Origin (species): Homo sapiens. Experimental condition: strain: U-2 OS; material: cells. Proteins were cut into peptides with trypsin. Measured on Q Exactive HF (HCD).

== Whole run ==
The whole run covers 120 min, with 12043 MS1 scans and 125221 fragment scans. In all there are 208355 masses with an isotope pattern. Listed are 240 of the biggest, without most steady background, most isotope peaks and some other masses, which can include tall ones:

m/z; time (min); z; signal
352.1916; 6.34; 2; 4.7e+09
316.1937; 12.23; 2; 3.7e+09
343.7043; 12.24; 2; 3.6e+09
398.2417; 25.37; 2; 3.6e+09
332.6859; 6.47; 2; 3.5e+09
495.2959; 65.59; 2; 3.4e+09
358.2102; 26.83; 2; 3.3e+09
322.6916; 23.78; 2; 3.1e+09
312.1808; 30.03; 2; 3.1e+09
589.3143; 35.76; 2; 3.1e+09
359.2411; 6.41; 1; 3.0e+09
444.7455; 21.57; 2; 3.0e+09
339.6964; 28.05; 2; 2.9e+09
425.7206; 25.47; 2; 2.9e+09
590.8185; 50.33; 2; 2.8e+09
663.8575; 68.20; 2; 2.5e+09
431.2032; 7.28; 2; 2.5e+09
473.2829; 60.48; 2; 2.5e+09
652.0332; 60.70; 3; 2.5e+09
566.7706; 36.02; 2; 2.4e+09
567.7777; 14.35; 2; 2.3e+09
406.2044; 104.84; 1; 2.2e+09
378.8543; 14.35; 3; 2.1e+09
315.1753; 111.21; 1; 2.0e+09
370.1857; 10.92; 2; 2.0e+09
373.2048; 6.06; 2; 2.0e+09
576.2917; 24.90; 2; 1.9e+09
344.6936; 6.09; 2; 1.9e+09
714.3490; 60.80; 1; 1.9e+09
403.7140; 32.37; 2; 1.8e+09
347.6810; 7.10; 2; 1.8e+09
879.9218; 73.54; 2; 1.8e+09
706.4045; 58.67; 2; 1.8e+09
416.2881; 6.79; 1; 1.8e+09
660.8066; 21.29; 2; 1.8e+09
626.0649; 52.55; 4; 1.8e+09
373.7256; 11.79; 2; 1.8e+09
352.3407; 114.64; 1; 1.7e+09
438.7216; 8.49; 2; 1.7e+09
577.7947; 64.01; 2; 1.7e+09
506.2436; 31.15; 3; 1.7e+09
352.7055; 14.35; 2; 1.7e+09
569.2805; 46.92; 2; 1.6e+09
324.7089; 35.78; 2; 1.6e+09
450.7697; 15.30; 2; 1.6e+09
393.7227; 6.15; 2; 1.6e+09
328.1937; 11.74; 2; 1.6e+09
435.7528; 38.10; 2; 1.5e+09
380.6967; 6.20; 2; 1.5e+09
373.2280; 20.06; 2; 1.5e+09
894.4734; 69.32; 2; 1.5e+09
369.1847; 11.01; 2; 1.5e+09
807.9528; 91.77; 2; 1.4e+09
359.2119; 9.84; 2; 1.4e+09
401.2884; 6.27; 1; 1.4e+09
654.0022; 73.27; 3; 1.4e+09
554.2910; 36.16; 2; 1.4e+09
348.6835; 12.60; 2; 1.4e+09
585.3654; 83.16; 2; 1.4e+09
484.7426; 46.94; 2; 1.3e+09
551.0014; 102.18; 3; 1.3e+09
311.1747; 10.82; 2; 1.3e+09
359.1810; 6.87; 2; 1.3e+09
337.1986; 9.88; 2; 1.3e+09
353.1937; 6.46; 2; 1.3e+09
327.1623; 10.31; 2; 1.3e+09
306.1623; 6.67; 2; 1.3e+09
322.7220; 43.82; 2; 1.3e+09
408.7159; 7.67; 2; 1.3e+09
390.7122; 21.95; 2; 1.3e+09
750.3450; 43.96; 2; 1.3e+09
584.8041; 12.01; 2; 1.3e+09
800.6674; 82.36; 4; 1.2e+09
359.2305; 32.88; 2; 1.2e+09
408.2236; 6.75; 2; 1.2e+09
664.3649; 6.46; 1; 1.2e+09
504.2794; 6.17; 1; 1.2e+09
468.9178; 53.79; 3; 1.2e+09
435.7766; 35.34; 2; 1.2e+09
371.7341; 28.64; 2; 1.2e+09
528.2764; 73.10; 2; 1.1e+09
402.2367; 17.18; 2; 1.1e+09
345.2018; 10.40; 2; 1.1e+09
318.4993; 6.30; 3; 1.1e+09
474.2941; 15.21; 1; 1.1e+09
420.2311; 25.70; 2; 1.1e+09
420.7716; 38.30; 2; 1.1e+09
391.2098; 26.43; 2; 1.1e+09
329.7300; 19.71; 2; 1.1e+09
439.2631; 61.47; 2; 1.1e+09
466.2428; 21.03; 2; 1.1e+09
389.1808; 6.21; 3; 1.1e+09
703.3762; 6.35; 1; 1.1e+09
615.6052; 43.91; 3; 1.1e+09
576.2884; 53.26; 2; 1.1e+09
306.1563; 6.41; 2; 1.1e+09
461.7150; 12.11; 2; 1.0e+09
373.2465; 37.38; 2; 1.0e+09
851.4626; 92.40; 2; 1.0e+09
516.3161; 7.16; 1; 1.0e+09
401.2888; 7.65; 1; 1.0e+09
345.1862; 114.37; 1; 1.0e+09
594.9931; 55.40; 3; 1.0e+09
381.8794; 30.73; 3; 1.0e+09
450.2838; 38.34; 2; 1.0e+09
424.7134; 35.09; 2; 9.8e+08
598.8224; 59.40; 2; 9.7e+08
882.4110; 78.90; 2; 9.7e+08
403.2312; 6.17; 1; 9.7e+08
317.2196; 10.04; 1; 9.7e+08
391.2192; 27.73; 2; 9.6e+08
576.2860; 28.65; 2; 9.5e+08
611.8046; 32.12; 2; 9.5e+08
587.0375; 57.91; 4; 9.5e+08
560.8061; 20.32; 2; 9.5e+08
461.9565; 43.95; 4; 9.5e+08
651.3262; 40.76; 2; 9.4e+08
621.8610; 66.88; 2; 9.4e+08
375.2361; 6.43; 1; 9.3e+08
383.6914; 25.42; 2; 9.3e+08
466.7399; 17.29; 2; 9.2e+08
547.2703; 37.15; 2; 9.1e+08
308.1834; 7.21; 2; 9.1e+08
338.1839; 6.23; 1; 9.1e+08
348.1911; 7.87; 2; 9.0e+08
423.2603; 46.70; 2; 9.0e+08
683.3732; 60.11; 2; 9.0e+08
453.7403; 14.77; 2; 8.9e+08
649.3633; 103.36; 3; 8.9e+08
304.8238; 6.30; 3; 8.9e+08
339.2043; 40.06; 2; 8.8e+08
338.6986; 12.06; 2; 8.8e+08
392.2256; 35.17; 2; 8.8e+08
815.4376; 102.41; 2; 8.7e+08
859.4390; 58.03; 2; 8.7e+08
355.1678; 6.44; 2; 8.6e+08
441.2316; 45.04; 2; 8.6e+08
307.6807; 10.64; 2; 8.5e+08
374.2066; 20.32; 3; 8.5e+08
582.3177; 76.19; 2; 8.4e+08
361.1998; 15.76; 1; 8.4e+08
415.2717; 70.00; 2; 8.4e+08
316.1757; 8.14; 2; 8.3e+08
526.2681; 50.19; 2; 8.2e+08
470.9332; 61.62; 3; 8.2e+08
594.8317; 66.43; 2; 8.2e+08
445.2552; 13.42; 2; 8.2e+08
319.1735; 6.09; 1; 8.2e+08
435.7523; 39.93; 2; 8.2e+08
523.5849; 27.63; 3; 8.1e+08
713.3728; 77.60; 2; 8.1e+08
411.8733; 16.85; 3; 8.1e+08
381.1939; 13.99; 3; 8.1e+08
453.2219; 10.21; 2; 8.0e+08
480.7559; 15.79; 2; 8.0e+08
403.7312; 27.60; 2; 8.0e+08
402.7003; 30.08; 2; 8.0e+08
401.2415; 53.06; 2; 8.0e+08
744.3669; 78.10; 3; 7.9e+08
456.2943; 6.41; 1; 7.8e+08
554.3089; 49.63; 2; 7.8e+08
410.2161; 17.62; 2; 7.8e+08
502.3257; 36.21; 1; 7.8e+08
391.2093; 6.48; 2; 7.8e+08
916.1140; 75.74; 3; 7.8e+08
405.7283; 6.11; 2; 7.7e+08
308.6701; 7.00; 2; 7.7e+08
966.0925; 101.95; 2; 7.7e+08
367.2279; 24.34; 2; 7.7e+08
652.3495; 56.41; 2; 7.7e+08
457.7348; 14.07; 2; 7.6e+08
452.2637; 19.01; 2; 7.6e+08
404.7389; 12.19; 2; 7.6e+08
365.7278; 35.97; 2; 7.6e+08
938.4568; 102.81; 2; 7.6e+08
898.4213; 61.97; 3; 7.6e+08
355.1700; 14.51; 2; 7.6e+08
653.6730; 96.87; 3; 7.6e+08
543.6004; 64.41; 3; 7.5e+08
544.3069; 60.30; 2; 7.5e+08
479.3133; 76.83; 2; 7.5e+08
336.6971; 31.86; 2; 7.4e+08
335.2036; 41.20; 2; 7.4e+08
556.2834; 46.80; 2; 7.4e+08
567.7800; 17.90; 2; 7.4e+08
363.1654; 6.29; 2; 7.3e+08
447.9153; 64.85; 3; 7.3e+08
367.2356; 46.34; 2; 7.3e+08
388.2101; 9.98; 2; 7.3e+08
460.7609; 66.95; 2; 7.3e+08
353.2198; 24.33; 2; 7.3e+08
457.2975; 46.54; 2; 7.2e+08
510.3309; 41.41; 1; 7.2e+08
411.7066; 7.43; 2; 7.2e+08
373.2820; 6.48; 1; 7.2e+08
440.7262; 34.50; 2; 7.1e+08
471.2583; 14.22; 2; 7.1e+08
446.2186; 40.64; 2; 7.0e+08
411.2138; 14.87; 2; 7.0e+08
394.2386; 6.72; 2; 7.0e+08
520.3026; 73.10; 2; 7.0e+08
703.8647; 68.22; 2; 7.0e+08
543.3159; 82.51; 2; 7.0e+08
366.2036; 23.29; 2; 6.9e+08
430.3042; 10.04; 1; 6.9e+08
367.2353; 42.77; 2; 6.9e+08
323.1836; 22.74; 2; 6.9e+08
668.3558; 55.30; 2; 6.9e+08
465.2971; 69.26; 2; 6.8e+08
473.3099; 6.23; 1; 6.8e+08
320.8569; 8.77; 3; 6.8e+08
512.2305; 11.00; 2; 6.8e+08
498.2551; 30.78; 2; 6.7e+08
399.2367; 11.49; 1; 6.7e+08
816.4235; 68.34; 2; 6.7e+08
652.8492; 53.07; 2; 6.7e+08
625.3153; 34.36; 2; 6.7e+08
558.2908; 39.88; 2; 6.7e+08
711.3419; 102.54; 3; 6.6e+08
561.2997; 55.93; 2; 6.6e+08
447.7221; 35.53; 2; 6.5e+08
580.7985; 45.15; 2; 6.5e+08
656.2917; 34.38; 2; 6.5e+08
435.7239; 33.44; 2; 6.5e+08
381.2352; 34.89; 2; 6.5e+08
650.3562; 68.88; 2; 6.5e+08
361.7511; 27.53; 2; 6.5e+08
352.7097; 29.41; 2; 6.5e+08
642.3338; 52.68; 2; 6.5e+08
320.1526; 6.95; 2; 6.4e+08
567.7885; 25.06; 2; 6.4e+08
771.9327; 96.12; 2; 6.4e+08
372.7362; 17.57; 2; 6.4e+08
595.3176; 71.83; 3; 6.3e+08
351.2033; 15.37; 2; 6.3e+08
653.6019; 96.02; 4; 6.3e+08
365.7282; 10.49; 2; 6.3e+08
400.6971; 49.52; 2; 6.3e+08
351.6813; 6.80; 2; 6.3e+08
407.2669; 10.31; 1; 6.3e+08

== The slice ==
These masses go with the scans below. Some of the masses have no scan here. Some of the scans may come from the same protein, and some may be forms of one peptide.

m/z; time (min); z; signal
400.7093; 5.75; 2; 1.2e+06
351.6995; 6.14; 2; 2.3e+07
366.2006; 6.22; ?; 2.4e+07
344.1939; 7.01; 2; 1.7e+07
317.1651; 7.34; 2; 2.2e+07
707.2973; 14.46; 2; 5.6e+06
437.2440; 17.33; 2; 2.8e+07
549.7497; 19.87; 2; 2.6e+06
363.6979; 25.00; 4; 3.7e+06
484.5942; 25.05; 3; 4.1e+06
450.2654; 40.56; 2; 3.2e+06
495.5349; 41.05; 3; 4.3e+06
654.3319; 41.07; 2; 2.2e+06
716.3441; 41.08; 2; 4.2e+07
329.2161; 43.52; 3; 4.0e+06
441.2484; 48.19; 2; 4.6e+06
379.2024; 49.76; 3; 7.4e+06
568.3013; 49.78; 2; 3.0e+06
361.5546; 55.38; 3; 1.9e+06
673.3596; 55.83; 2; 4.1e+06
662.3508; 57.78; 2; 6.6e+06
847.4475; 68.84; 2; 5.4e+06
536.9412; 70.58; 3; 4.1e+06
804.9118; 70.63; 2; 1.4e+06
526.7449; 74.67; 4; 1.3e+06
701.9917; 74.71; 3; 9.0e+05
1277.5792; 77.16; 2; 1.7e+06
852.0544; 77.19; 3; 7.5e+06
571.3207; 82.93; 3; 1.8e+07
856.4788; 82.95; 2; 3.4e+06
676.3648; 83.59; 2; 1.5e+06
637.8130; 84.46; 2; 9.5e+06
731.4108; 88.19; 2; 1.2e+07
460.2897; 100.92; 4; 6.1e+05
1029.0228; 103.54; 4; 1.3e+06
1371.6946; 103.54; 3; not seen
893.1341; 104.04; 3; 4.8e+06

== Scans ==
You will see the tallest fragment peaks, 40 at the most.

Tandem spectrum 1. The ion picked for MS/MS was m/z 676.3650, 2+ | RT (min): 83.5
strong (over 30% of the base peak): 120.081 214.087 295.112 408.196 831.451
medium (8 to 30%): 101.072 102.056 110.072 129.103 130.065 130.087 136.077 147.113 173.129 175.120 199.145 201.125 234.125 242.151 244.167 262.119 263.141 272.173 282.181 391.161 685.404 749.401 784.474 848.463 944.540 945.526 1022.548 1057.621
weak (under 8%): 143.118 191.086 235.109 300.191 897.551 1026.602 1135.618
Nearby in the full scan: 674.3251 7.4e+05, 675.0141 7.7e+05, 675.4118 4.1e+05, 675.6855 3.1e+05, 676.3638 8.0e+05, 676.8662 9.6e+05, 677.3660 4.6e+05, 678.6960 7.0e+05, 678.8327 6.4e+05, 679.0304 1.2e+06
Sequence: NFELVINLSM(+15.99)R, probability 0.90
Assigned peaks:
imm. E 102.056
imm. F 120.081
y1 175.120
a2 234.125
b2 262.119
b3 391.161
y6-CH4SO 685.404
y6 749.401
y7-CH4SO 784.474
y7-NH3 831.451
y7 848.463
y8-CH4SO 897.551
y8-NH3 944.540
y9-CH4SO 1026.602

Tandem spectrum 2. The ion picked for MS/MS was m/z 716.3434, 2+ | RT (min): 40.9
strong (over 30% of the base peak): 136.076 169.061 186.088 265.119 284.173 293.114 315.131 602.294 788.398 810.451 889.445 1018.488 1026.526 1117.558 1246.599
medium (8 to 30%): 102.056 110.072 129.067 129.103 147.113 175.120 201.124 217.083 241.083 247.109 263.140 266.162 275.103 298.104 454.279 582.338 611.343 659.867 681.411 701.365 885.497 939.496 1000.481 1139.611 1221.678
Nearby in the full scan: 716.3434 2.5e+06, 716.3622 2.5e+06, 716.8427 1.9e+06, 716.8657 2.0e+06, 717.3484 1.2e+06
Sequence: GQEVETSVTYYR, probability 0.99
Assigned peaks:
imm. E 102.056
imm. Y 136.076
b2-NH3 169.061
y1 175.120
b2 186.088
int. VT 201.124
int. TY-H2O 247.109
int. TY 265.119
b3-NH3 298.104
b3 315.131
y4 602.294
y5 701.365
y6 788.398
y7 889.445
y8-H2O 1000.481
y8 1018.488
y9 1117.558
y10 1246.599
Likely also present: EYLSEEVQAVHK, charge 2, m/z 716.36; its peaks: y1 147.113, y2 284.173, b2 293.114, y4 454.279, y5 582.338, y6 681.411, y7 810.451, y8 939.496, y9 1026.526, y10 1139.611

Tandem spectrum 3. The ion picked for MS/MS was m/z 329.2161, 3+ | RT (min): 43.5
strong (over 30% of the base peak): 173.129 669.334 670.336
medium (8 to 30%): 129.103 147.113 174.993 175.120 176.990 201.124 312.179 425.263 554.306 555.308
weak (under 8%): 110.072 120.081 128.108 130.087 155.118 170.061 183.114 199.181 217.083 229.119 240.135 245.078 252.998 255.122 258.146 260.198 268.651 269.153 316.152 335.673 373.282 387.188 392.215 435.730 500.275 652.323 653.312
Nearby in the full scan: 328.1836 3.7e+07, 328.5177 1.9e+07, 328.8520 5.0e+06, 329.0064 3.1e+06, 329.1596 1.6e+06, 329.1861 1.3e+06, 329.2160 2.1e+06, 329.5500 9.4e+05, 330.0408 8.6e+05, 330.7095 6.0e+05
Sequence: KEEILLIK, probability 0.90
Assigned peaks:
y1-H2O 129.103
y1-NH3 130.087
y1 147.113
b2-H2O 240.135
b2 258.146
y2 260.198
y3 373.282
b3 387.188
b4 500.275

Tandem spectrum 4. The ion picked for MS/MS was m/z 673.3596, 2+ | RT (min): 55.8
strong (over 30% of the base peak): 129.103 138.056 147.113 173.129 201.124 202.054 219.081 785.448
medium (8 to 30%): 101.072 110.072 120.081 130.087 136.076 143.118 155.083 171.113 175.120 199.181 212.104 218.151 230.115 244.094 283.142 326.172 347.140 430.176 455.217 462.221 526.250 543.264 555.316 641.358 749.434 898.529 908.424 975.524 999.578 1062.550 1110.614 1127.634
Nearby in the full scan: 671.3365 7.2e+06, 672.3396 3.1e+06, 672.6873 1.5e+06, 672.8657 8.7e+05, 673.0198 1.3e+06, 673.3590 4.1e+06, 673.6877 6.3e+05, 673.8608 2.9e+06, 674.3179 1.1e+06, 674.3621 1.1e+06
Sequence: AM(+15.99)QTLIPIDEAK, probability 0.99
Assigned peaks:
imm. Q 101.072
y1-H2O 129.103
y1-NH3 130.087
y1 147.113
b2-CH4SO 155.083
y2-NH3 201.124
y2 218.151
b2 219.081
b3-CH4SO 283.142
int. PID 326.172
b3 347.140
b4-H2O 430.176
int. PIDE 455.217
y4 462.221
int. PIDEA 526.250
b5-H2O 543.264
y10-H2O++ 555.316
precursor-CH4SO++ 641.358
y7 785.448
y8 898.529
y9 999.578
y10-NH3 1110.614
y10 1127.634

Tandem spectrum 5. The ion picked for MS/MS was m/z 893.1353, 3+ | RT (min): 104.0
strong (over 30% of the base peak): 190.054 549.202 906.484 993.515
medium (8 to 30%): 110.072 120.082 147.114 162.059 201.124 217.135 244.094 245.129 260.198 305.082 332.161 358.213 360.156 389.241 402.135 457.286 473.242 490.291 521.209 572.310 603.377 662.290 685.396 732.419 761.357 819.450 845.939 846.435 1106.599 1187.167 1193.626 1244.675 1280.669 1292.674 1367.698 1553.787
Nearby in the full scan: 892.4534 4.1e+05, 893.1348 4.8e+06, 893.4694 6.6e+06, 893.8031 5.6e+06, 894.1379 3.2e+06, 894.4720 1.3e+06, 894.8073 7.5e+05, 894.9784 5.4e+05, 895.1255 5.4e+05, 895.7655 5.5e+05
Sequence: (+42.01)-M(+15.99)DPFLVLLHSVSSSLSSSELTELK, probability 0.99
Assigned peaks:
imm. H 110.072
imm. F 120.082
y1 147.114
a1 162.059
b1 190.054
int. SL 201.124
int. PF-CO 217.135
int. PF 245.129
y2 260.198
b2 305.082
int. PFL 358.213
int. DPF 360.156
y3 389.241
b3 402.135
int. PFLV 457.286
int. DPFL 473.242
y4 490.291
a4 521.209
b4 549.202
y5 603.377
b5 662.290
y6 732.419
b6 761.357
y7 819.450
y16++ 845.939
y16++ iso1 846.435
y8 906.484
y9 993.515
y10 1106.599
y22++ 1187.167
y11 1193.626
y23++ 1244.675
y12 1280.669
b11-H2O 1292.674
y13 1367.698
y15 1553.787

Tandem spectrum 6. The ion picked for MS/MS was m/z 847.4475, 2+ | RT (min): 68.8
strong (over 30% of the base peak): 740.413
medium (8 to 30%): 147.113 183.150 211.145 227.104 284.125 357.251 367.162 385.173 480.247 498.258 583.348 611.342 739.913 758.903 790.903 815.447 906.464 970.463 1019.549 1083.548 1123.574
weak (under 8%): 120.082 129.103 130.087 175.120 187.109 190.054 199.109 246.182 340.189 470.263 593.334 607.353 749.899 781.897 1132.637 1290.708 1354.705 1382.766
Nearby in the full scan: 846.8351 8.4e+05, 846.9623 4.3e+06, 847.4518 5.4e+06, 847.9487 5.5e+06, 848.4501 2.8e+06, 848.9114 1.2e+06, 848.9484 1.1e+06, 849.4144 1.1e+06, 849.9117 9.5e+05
Sequence: IPEGTILTM(+15.99)DM(+15.99)LTVK, probability 0.99
Assigned peaks:
y1-H2O 129.103
y1-NH3 130.087
y1 147.113
a2 183.150
b2 211.145
y2 246.182
int. PEG 284.125
b3 340.189
int. PEGT 385.173
a5 470.263
b5-H2O 480.247
b5 498.258
a6 583.348
b6-H2O 593.334
y5 607.353
b6 611.342
y14-CH4SO++ 758.903
y14-H2O++ 781.897
y14++ 790.903
precursor-CH4SO++ 815.447
y8-CH4SO 906.464
y8 970.463
y9-CH4SO 1019.549
y9 1083.548
y10-CH4SO 1132.637
y12-CH4SO 1290.708
y12 1354.705

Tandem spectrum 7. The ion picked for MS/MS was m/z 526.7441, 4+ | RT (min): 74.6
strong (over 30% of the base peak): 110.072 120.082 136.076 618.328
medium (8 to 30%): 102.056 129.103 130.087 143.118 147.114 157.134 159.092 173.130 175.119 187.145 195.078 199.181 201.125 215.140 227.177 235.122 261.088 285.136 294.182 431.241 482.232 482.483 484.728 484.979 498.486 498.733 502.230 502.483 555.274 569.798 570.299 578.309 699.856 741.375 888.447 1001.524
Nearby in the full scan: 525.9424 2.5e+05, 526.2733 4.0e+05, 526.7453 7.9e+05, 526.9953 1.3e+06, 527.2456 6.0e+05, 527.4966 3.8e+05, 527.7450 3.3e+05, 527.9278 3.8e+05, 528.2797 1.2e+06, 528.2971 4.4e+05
Sequence: NPM(+15.99)EAM(+15.99)YPHIFYFHFK, probability 0.99
Assigned peaks:
imm. E 102.056
imm. H 110.072
imm. F 120.082
y1-H2O 129.103
y1-NH3 130.087
imm. Y 136.076
y1 147.114
b2-NH3 195.078
int. PH 235.122
int. FH 285.136
y2 294.182
y3 431.241
y8++ 569.798
y8++ iso1 570.299
y4 578.309
y9++ 618.328
y10++ 699.856
y5 741.375
y6 888.447
y7 1001.524

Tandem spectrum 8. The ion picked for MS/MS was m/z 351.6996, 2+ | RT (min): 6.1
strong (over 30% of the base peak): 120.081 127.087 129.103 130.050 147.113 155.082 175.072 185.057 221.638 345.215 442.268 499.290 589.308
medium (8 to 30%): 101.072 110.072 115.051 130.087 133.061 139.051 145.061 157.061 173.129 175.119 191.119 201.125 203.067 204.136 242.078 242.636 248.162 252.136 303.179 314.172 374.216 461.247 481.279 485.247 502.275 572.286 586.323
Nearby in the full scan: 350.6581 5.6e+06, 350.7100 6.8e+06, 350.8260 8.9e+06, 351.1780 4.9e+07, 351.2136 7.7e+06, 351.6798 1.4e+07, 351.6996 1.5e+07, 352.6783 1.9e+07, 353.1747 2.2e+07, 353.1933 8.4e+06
Sequence: LSQAGAR, probability 0.98
Assigned peaks:
imm. Q 101.072
a2 173.129
y1 175.119
b2 201.125
y3 303.179
y4 374.216
y5-NH3 485.247
y5 502.275
y6-NH3 572.286
y6 589.308

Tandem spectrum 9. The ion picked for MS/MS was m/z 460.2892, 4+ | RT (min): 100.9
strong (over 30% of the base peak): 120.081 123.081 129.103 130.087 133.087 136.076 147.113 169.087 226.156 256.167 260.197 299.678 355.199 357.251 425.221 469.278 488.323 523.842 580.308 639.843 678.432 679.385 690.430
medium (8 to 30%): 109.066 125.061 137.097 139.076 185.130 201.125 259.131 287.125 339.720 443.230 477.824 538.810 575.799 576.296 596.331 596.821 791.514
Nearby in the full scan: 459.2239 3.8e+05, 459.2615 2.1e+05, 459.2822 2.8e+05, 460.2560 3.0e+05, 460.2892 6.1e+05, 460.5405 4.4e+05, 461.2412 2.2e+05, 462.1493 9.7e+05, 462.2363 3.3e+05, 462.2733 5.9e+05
Sequence: KPEPQVLAALLHALPLK, probability 0.99
Assigned peaks:
y1-H2O 129.103
y1-NH3 130.087
y1 147.113
int. LA 185.130
b2 226.156
int. LAA 256.167
y2 260.197
y6++ 339.720
b3 355.199
y3 357.251
y9++ 488.323
y10++ 523.842
b5 580.308
y6 678.432
b6 679.385
y7 791.514

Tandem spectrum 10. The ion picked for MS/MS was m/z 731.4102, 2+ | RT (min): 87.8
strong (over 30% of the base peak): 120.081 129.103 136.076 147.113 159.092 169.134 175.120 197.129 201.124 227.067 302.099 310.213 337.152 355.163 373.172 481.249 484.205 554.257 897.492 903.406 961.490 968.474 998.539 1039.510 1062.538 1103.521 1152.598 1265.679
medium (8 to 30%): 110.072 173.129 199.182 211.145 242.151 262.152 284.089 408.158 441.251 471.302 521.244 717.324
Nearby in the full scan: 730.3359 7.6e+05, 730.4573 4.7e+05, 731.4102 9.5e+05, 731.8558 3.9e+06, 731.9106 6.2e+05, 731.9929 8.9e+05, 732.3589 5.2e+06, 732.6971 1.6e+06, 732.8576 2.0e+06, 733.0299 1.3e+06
Sequence: PVILASIVDSYER, probability 0.99
Assigned peaks:
imm. Y 136.076
a2 169.134
y1 175.120
b2 197.129
b3 310.213
y4 554.257
y8 968.474
y9 1039.510
y10 1152.598
y11 1265.679

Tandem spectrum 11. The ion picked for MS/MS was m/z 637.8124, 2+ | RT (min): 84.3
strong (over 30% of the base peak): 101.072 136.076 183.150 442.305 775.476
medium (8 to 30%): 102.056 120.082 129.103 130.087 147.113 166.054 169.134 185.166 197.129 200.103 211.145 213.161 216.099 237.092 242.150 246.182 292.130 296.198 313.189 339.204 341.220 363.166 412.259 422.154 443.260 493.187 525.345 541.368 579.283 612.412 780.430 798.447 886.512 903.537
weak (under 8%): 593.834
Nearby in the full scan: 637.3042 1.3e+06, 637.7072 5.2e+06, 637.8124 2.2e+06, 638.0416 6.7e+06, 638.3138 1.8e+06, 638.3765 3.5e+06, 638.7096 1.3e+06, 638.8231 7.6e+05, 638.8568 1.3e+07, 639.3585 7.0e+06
Sequence: SAGLAFSLYQAM(+15.99), probability 0.35
Assigned peaks:
imm. Q 101.072
y1-CH4SO 102.056
imm. F 120.082
imm. Y 136.076
y1 166.054
b3 216.099
y2 237.092

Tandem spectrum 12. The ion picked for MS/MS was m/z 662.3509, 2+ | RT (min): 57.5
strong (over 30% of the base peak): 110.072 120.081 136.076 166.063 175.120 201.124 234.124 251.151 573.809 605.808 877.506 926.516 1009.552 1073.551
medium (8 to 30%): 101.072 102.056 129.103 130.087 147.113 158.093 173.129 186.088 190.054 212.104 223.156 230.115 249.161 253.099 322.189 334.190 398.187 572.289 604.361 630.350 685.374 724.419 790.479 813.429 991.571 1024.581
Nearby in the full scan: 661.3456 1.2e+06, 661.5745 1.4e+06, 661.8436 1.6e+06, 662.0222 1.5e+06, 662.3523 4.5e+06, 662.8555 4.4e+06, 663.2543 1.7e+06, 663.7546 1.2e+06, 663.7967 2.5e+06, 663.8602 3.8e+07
Sequence: LHM(+15.99)LQISYFR, probability 0.99
Assigned peaks:
imm. Q 101.072
imm. H 110.072
imm. F 120.081
imm. Y 136.076
y1-NH3 158.093
int. IS-CO 173.129
y1 175.120
int. IS 201.124
a2 223.156
b2 251.151
y2 322.189
b3-CH4SO 334.190
b3 398.187
y4 572.289
y9-CH4SO++ 573.809
y9++ 605.808
precursor-CH4SO++ 630.350
y5 685.374
y6 813.429
y7 926.516
y8-CH4SO 1009.552
y8 1073.551

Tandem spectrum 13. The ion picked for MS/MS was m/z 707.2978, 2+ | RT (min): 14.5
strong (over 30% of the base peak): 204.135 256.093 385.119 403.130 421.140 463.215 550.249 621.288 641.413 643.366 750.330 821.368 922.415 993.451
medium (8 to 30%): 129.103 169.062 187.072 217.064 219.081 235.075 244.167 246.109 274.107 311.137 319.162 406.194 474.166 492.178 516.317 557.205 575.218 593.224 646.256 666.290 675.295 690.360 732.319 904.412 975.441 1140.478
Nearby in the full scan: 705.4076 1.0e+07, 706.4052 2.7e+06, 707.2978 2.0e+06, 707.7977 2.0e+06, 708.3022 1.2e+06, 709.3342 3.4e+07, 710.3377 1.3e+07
Sequence: (+42.01)-SGSM(+15.99)ATAEASGSDGK, probability 0.99
Assigned peaks:
y1-H2O 129.103
b2-H2O 169.062
b2 187.072
y2 204.135
int. SM(+15.99)-H2O 217.064
int. M(+15.99)A 219.081
int. SM(+15.99) 235.075
a3 246.109
b3-H2O 256.093
b3 274.107
y3 319.162
b4-H2O 403.130
y4 406.194
b4 421.140
y5 463.215
b5-H2O 474.166
b5 492.178
y6 550.249
b6-H2O 575.218
b6 593.224
y7 621.288
b7-H2O 646.256
precursor-CH4SO++ 675.295
y8-H2O 732.319
y8 750.330
y9 821.368
y10-H2O 904.412
y10 922.415
y11-H2O 975.441
y11 993.451
y12 1140.478

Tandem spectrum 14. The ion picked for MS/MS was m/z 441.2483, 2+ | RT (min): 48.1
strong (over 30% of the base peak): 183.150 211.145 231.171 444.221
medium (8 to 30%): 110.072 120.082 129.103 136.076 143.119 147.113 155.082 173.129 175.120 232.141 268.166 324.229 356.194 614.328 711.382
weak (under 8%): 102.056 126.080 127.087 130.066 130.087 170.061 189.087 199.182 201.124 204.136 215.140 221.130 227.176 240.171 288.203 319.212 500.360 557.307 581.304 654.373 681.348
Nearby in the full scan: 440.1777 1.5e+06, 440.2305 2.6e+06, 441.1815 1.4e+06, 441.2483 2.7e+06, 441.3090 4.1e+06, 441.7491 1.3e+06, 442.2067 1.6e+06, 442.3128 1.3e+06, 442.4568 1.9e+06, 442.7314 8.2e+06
Sequence: GIPGLPDGR, probability 0.99
Assigned peaks:
a2 143.119
y1 175.120
y2 232.141
a3 240.171
b3 268.166
y7++ 356.194
y4 444.221
y5 557.307
y6 614.328
y7 711.382

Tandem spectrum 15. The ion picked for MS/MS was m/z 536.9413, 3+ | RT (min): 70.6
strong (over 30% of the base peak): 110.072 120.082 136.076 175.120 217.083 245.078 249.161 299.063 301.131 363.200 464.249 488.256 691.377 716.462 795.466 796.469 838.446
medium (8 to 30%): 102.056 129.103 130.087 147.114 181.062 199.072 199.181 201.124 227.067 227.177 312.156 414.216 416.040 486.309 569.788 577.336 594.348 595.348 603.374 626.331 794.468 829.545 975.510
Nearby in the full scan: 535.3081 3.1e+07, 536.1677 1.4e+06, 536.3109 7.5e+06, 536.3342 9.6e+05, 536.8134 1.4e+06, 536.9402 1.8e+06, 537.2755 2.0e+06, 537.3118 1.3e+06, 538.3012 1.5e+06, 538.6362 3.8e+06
Sequence: EDILYHFNLTTSR, probability 0.99
Assigned peaks:
a1 102.056
imm. H 110.072
imm. F 120.082
imm. Y 136.076
y1 175.120
int. IL-CO 199.181
a2 217.083
b2-H2O 227.067
int. IL 227.177
b2 245.078
int. YH 301.131
y3 363.200
int. LYH 414.216
y4 464.249
y8++ 488.256
y9++ 569.788
y5 577.336
y10++ 626.331
y6 691.377
y7 838.446
y8 975.510

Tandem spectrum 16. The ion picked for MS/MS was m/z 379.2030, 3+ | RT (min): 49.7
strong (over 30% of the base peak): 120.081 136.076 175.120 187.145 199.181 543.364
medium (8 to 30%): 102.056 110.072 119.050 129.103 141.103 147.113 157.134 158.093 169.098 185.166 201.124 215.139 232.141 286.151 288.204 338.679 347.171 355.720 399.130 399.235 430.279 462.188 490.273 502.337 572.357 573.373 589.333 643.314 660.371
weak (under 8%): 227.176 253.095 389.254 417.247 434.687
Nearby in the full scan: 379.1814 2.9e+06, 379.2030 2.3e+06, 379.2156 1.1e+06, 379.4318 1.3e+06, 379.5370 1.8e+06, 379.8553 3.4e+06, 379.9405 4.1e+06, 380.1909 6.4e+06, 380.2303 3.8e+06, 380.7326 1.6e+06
Sequence: YFDHALTLR, probability 0.99
Assigned peaks:
imm. H 110.072
imm. F 120.081
imm. Y 136.076
y1-NH3 158.093
y1 175.120
int. LT-CO 187.145
int. LT 215.139
int. DH 253.095
y2 288.204
y6++ 355.720
y3 389.254
y4 502.337
y5 573.373

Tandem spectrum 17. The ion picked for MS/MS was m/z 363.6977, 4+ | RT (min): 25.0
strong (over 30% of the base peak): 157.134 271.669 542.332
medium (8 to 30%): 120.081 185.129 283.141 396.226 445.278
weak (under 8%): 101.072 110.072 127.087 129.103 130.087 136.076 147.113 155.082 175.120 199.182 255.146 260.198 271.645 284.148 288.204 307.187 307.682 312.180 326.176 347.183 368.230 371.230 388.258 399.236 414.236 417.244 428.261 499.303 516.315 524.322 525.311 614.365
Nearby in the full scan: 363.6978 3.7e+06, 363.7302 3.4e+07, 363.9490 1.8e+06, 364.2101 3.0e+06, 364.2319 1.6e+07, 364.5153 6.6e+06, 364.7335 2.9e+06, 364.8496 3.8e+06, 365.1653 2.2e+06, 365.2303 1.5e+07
Sequence: VLLQHVHEGYEK, probability 0.60
Assigned peaks:
imm. Q 101.072
imm. H 110.072
y1-H2O 129.103
y1-NH3 130.087
imm. Y 136.076
y1 147.113

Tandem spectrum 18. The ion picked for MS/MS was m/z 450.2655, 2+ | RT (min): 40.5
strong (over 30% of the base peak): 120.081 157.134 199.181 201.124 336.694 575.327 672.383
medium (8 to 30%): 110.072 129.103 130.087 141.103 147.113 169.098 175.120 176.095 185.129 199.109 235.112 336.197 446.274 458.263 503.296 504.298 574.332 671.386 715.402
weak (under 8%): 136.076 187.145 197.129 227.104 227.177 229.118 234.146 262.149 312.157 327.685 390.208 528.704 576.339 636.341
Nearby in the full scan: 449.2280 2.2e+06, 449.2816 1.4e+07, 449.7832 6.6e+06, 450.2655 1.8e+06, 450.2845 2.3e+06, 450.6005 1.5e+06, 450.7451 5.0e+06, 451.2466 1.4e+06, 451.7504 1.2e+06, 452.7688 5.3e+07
Sequence: ALGSLPVDK, probability 0.50
Assigned peaks:
y1-H2O 129.103
y1-NH3 130.087
y1 147.113
a2 157.134
b2 185.129
y4 458.263
y7 715.402

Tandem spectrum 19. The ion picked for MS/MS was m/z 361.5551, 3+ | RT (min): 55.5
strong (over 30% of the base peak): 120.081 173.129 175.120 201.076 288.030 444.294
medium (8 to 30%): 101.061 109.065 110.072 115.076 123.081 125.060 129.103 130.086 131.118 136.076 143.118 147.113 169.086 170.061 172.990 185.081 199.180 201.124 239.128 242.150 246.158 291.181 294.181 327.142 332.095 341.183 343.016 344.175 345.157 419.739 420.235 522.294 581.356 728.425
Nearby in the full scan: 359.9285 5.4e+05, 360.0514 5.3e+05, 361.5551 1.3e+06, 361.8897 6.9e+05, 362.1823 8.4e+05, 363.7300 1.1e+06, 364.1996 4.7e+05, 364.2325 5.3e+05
Sequence: LLQFHGLVR, probability 0.98
Assigned peaks:
imm. H 110.072
imm. F 120.081
y1 175.120
a2 199.180
y5++ 291.181
y7-NH3++ 420.235
y4 444.294
y5 581.356
y6 728.425

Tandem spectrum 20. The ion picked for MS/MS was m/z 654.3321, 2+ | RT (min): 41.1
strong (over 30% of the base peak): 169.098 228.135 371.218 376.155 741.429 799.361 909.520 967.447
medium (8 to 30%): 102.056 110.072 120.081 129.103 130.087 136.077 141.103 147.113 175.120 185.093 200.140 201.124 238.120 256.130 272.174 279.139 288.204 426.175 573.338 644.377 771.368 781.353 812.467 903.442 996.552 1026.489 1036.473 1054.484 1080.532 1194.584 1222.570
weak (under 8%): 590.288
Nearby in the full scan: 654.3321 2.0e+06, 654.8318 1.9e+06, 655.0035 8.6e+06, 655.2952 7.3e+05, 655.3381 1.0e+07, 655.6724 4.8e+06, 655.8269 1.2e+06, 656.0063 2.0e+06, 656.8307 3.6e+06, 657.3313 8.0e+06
Sequence: INLSDM(+15.99)QTEIK, probability 0.90
Assigned peaks:
imm. E 102.056
y1-H2O 129.103
y1-NH3 130.087
y1 147.113
a2 200.140
b2 228.135
y8-CH4SO 903.442
y8 967.447
y9 1080.532
y10 1194.584
Likely also present: EESREPAPASPAPAGVEIR, charge 3, m/z 655.00; its peaks: y1 175.120, y2 288.204, y5 573.338, y6 644.377, y7 741.429, b7 799.361, y8 812.467, y9 909.520, y10 996.552, b10 1054.484, b12 1222.570

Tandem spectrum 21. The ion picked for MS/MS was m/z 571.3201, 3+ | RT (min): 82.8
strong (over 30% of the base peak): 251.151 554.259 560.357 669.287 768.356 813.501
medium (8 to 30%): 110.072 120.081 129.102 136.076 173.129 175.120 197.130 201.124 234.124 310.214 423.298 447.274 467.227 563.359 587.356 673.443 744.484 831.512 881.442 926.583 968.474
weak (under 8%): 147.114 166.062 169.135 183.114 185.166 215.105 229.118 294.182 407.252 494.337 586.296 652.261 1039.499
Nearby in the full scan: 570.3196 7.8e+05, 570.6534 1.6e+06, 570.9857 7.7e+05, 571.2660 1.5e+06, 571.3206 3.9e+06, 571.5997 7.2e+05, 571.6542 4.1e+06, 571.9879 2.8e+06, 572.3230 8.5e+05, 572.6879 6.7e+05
Compared with scan 10, this peptide measures about 250.13 Da heavier. The peaks in common include that scan's y1, y4 and y8. Moved by the same mass: scan 10's b3 to 560.357 (b5 here).
Sequence: LHPVILASIVDSYER, probability 0.99
Assigned peaks:
imm. H 110.072
imm. Y 136.076
int. PV-CO 169.135
int. SI-CO 173.129
y1 175.120
int. SI-H2O 183.114
int. PV 197.130
int. SI 201.124
int. VD 215.105
b2 251.151
int. PVI 310.214
b8-H2O++ 407.252
int. PVIL 423.298
b4 447.274
y3 467.227
int. PVILA 494.337
y4 554.259
b5 560.357
y5-NH3 652.261
y5 669.287
b6 673.443
b7 744.484
y6 768.356
b8-H2O 813.501
b8 831.512
y7 881.442
b9-H2O 926.583
y8 968.474

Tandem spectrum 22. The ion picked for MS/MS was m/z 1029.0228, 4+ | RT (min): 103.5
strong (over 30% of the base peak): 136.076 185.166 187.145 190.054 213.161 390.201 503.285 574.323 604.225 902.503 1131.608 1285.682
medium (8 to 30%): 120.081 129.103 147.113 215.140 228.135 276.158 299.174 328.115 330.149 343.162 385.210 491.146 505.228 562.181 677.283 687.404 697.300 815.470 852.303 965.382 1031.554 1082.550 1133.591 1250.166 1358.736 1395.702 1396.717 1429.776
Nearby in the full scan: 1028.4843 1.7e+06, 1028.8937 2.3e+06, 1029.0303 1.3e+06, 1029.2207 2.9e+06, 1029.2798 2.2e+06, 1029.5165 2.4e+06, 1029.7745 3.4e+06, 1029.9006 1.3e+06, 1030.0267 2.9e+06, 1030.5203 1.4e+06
Sequence: IVPDDFETM(+15.99)LNSNINDLLM(+15.99)VTYLANLTQSQIALNEK, probability 0.90
Assigned peaks:
imm. F 120.081
y1-H2O 129.103
imm. Y 136.076
y1 147.113
a2 185.166
int. LT-CO 187.145
b2 213.161
int. LT 215.140
int. LN 228.135
y2 276.158
int. LAN 299.174
int. PDD 328.115
int. IND 343.162
y3 390.201
y4 503.285
y5 574.323
int. PDDFE 604.225
y6 687.404
y7 815.470
y8 902.503
y10 1131.608
y12 1358.736
y13 1429.776

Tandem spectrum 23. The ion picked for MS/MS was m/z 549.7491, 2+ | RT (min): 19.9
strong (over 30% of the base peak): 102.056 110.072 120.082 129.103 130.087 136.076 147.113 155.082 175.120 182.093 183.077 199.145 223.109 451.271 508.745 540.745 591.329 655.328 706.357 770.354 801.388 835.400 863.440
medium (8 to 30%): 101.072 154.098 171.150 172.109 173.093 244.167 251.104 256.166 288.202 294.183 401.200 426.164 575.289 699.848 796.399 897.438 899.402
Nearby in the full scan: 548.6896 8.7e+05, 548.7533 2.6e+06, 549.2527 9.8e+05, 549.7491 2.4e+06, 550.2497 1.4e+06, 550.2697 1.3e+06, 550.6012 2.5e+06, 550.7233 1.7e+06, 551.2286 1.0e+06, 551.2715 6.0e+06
Sequence: QAEN(+0.98)GM(+15.99)YIR, probability 0.99
Assigned peaks:
a1 101.072
imm. E 102.056
imm. Y 136.076
a2 172.109
y1 175.120
b2-H2O 182.093
b2-NH3 183.077
y2 288.202
b4-H2O 426.164
y3 451.271
precursor-H2O++ 540.745
y5-CH4SO 591.329
y5 655.328
y6-CH4SO 706.357
y6 770.354
y7-CH4SO 835.400
y7 899.402

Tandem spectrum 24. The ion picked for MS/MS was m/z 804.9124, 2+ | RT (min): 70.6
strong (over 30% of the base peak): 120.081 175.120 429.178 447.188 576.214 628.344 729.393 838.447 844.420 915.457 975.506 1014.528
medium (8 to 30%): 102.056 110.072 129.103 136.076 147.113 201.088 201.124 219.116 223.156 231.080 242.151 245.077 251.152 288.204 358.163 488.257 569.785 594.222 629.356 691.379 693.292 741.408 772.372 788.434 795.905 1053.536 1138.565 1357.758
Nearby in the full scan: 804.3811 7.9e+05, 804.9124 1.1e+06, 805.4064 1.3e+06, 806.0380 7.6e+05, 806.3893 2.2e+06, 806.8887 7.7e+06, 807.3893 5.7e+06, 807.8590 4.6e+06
Same neutral mass as scan 15, at another charge and at about the same time. The peaks in common include scan 15's b2, y1, y6, y7, y8, y8++ and y9++.
Sequence: EDILYHFNLTTSR, probability 0.99
Assigned peaks:
a1 102.056
imm. H 110.072
imm. F 120.081
imm. Y 136.076
y1 175.120
b2 245.077
b3 358.163
y8++ 488.257
y9++ 569.785
y6 691.379
precursor-H2O++ 795.905
y7 838.447
y8 975.506
y9 1138.565

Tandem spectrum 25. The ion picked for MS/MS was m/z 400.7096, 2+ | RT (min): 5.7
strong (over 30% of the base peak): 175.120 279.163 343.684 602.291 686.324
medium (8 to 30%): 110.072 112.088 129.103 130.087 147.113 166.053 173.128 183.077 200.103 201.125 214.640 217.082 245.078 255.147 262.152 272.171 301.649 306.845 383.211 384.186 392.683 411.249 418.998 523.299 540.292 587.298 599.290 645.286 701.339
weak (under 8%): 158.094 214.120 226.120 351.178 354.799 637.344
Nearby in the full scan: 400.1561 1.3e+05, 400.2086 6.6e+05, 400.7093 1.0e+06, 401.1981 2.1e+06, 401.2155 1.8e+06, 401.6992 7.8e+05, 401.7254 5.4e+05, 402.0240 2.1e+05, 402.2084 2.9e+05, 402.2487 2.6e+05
Sequence: VNM(+15.99)GVHK, probability 0.90
Assigned peaks:
imm. H 110.072
y1-H2O 129.103
y1-NH3 130.087
y1 147.113
b2 214.120
y6++ 351.178
y5-CH4SO 523.299
y5 587.298
y6-CH4SO 637.344
y6 701.339

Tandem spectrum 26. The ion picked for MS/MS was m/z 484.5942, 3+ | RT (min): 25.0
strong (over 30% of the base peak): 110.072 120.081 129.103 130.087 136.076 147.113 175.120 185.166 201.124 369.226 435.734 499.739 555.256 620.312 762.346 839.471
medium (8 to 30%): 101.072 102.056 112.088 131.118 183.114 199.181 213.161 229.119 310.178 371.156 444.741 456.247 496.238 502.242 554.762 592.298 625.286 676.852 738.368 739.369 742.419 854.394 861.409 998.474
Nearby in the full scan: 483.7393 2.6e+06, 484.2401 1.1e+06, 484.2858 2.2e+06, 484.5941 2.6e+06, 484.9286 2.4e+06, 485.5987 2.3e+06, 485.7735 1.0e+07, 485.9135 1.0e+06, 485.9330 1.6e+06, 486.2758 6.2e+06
Sequence: VLLQHVHEGYEK, probability 0.99
Assigned peaks:
imm. Q 101.072
imm. E 102.056
imm. H 110.072
y1-H2O 129.103
y1-NH3 130.087
imm. Y 136.076
y1 147.113
a2 185.166
b2 213.161
y4 496.238
y8++ 499.739
y9-H2O++ 554.762
y9-NH3++ 555.256
y10++ 620.312
y5 625.286
y11++ 676.852
y6 762.346
y7 861.409
y8 998.474

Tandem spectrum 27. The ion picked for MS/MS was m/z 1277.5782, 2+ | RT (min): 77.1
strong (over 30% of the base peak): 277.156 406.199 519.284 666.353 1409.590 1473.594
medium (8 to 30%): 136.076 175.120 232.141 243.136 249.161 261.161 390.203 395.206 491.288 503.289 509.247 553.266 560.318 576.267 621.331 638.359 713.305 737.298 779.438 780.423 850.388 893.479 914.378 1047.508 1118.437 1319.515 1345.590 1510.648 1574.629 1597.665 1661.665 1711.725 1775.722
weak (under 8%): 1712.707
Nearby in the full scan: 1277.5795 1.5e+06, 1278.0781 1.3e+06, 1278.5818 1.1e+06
Sequence: YIELFLNSTPGGGSGM(+15.99)GGSGM(+15.99)GGYGR, probability 0.99
Assigned peaks:
imm. Y 136.076
y1 175.120
y2 232.141
int. IE 243.136
a2 249.161
int. LF 261.161
b2 277.156
int. ELF 390.203
y3 395.206
b3 406.199
a4 491.288
int. IELF 503.289
y5 509.247
b4 519.284
a5 638.359
b5 666.353
y7 713.305
y17++ 737.298
b6 779.438
y10-CH4SO 850.388
b7 893.479
y10 914.378
y12 1118.437
y15 1319.515
y17-CH4SO 1409.590
y17 1473.594
y18-CH4SO 1510.648
y18 1574.629
y19-CH4SO 1597.665
y19 1661.665
y20-CH4SO 1711.725
y20 1775.722

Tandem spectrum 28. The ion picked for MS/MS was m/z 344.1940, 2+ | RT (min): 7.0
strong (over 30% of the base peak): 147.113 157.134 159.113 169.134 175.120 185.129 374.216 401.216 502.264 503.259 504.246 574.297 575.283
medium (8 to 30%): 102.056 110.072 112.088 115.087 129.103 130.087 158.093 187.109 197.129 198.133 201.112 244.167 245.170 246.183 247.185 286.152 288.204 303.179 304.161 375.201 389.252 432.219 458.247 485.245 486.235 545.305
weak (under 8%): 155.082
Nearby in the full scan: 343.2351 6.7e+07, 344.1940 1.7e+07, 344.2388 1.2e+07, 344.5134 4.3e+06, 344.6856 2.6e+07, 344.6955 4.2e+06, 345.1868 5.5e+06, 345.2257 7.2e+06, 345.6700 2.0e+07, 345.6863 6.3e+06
Sequence: LAEAGAR, probability 0.99
Assigned peaks:
imm. E 102.056
imm. R-NH3 112.088
a2 157.134
y1-NH3 158.093
y1 175.120
b2 185.129
y3-NH3 286.152
y3 303.179
y4 374.216
y5-H2O 485.245
y5-NH3 486.235
y5 503.259
y6 574.297

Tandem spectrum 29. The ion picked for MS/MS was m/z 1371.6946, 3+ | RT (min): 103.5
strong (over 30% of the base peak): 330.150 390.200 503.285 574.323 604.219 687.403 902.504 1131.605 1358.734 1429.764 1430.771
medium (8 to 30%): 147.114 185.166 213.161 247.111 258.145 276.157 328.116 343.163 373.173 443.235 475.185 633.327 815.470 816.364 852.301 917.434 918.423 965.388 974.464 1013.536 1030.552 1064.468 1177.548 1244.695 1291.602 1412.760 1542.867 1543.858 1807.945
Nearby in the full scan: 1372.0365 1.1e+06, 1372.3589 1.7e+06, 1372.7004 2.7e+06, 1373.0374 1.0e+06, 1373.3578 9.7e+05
The same neutral mass as scan 22, at another charge and at about the same time. Recurring here: scan 22's y4, y5, y6, y7, y8, y10, y12 and y13.
Sequence: IVPDDFETM(+15.99)LNSNINDLLM(+15.99)VTYLANLTQSQIALNEK, probability 0.99
Assigned peaks:
y1 147.114
a2 185.166
b2 213.161
int. M(+15.99)V 247.111
y2-H2O 258.145
y2 276.157
int. PDD 328.116
int. IND 343.163
y3-NH3 373.173
y3 390.200
y8-NH3++ 443.235
int. PDDF 475.185
y4 503.285
y5 574.323
y6 687.403
y7 815.470
y8 902.504
b8 917.434
y9-NH3 1013.536
y9 1030.552
b9 1064.468
y10 1131.605
b10 1177.548
y11 1244.695
b11 1291.602
y12 1358.734
y13-NH3 1412.760
y13 1429.764
y13 iso1 1430.771
y14 1542.867
y14 iso1 1543.858

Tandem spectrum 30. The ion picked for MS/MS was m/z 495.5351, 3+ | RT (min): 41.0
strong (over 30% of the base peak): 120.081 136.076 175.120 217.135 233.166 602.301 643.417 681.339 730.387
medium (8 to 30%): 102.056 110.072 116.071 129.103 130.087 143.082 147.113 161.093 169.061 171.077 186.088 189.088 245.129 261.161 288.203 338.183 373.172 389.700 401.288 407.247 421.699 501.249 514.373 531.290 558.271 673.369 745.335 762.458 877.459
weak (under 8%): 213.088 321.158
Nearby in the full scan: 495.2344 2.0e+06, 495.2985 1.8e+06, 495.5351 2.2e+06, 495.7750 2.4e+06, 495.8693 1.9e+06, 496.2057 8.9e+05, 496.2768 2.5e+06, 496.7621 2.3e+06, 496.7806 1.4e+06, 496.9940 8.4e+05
Sequence: GQEVETSVTYYR, carrying an iron(III) ion in place of three protons (+52.911 Da) at an undetermined site, probability 0.40
Assigned peaks:
imm. E 102.056
imm. Y 136.076
b2-NH3 169.061
y1 175.120
b2 186.088
y2-NH3 321.158
y2 338.183
y3 501.249
y4 602.301

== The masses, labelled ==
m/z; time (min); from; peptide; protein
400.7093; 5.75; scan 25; VNM(+15.99)GVHK; FAM91A1
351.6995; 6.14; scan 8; LSQAGAR; APOBEC3F (or a close relative)
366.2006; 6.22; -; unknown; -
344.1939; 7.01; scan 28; LAEAGAR; CAD
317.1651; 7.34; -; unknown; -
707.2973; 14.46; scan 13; (+42.01)-SGSM(+15.99)ATAEASGSDGK; CYB5B
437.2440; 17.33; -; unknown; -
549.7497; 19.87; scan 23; QAEN(+0.98)GM(+15.99)YIR; CAD
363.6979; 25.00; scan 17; VLLQHVHEGYEK (uncertain); ARIH1, if the peptide is right
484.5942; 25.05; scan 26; VLLQHVHEGYEK; ARIH1
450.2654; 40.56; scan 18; ALGSLPVDK (only a guess); IPO4, if the peptide is right
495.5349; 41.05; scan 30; GQEVETSVTYYR and an iron(III) ion in place of three protons (+52.911 Da), position not fixed by the fragments (only a guess); CYB5B, if the peptide is right
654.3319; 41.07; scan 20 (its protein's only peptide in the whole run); INLSDM(+15.99)QTEIK; SEC22A (rests on one peptide)
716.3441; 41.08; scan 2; GQEVETSVTYYR; CYB5B
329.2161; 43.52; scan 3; KEEILLIK; CAD
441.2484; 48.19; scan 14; GIPGLPDGR; CAD
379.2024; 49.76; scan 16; YFDHALTLR; FAM91A1
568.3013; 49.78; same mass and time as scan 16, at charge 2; YFDHALTLR; FAM91A1
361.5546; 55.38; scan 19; LLQFHGLVR; PROCR
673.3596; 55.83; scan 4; AM(+15.99)QTLIPIDEAK; IPO4
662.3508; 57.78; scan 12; LHM(+15.99)LQISYFR; PROCR
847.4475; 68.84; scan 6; IPEGTILTM(+15.99)DM(+15.99)LTVK; NANS
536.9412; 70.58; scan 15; EDILYHFNLTTSR; UPP1
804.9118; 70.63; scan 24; EDILYHFNLTTSR; UPP1
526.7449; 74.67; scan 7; NPM(+15.99)EAM(+15.99)YPHIFYFHFK; APOBEC3F (or a close relative)
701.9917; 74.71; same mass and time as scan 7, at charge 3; NPM(+15.99)EAM(+15.99)YPHIFYFHFK; APOBEC3F (or a close relative)
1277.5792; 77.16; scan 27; YIELFLNSTPGGGSGM(+15.99)GGSGM(+15.99)GGYGR; HNRNPH3
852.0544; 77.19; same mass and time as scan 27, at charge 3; YIELFLNSTPGGGSGM(+15.99)GGSGM(+15.99)GGYGR; HNRNPH3
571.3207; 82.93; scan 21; LHPVILASIVDSYER; EIF3F
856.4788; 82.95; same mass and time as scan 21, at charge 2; LHPVILASIVDSYER; EIF3F
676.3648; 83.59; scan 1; NFELVINLSM(+15.99)R; CAD
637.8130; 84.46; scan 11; SAGLAFSLYQAM(+15.99) (only a guess); SERPINH1, if the peptide is right
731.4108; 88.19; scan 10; PVILASIVDSYER; EIF3F
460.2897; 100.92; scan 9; KPEPQVLAALLHALPLK; IPO4
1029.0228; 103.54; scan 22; IVPDDFETM(+15.99)LNSNINDLLM(+15.99)VTYLANLTQSQIALNEK; EIF3F
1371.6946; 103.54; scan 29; IVPDDFETM(+15.99)LNSNINDLLM(+15.99)VTYLANLTQSQIALNEK; EIF3F
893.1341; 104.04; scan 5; (+42.01)-M(+15.99)DPFLVLLHSVSSSLSSSELTELK; FADD

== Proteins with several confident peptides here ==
- Scans 1, 3, 14, 23 and 28: 5 peptides of Multifunctional protein CAD (CAD, P27708). These scans cover residues 1388-1398, 1522-1528, 1618-1625, 1840-1848 and 2206-2214 of its 2225 residues.
- Scans 2 and 13: 2 peptides of Cytochrome b5 type B (CYB5B, O43169). These scans cover residues 2-28 of its 150 residues. Scan 30 may belong here too.
- Scans 4 and 9: 2 peptides of Importin-4 (IPO4, Q8TEX9). These scans cover residues 209-220 and 976-992 of its 1081 residues. Scan 18 may belong here too.
- Scans 7 and 8: 2 peptides of DNA dC->dU-editing enzyme APOBEC-3F (APOBEC3F, Q8IUX4). These scans cover residues 137-143 and 190-205 of its 373 residues. Each could also come from a close relative.
- Scans 10, 21, 22 and 29: 3 peptides of Eukaryotic translation initiation factor 3 subunit F (EIF3F, O00303). These scans cover residues 94-108 and 318-353 of its 357 residues.
- Scans 12 and 19: 2 peptides of Endothelial protein C receptor (PROCR, Q9UNN8). These scans cover residues 28-37 and 90-98 of its 238 residues.
- Scans 16 and 25: 2 peptides of Protein FAM91A1 (FAM91A1, Q658Y4). These scans cover residues 438-446 and 632-638 of its 838 residues.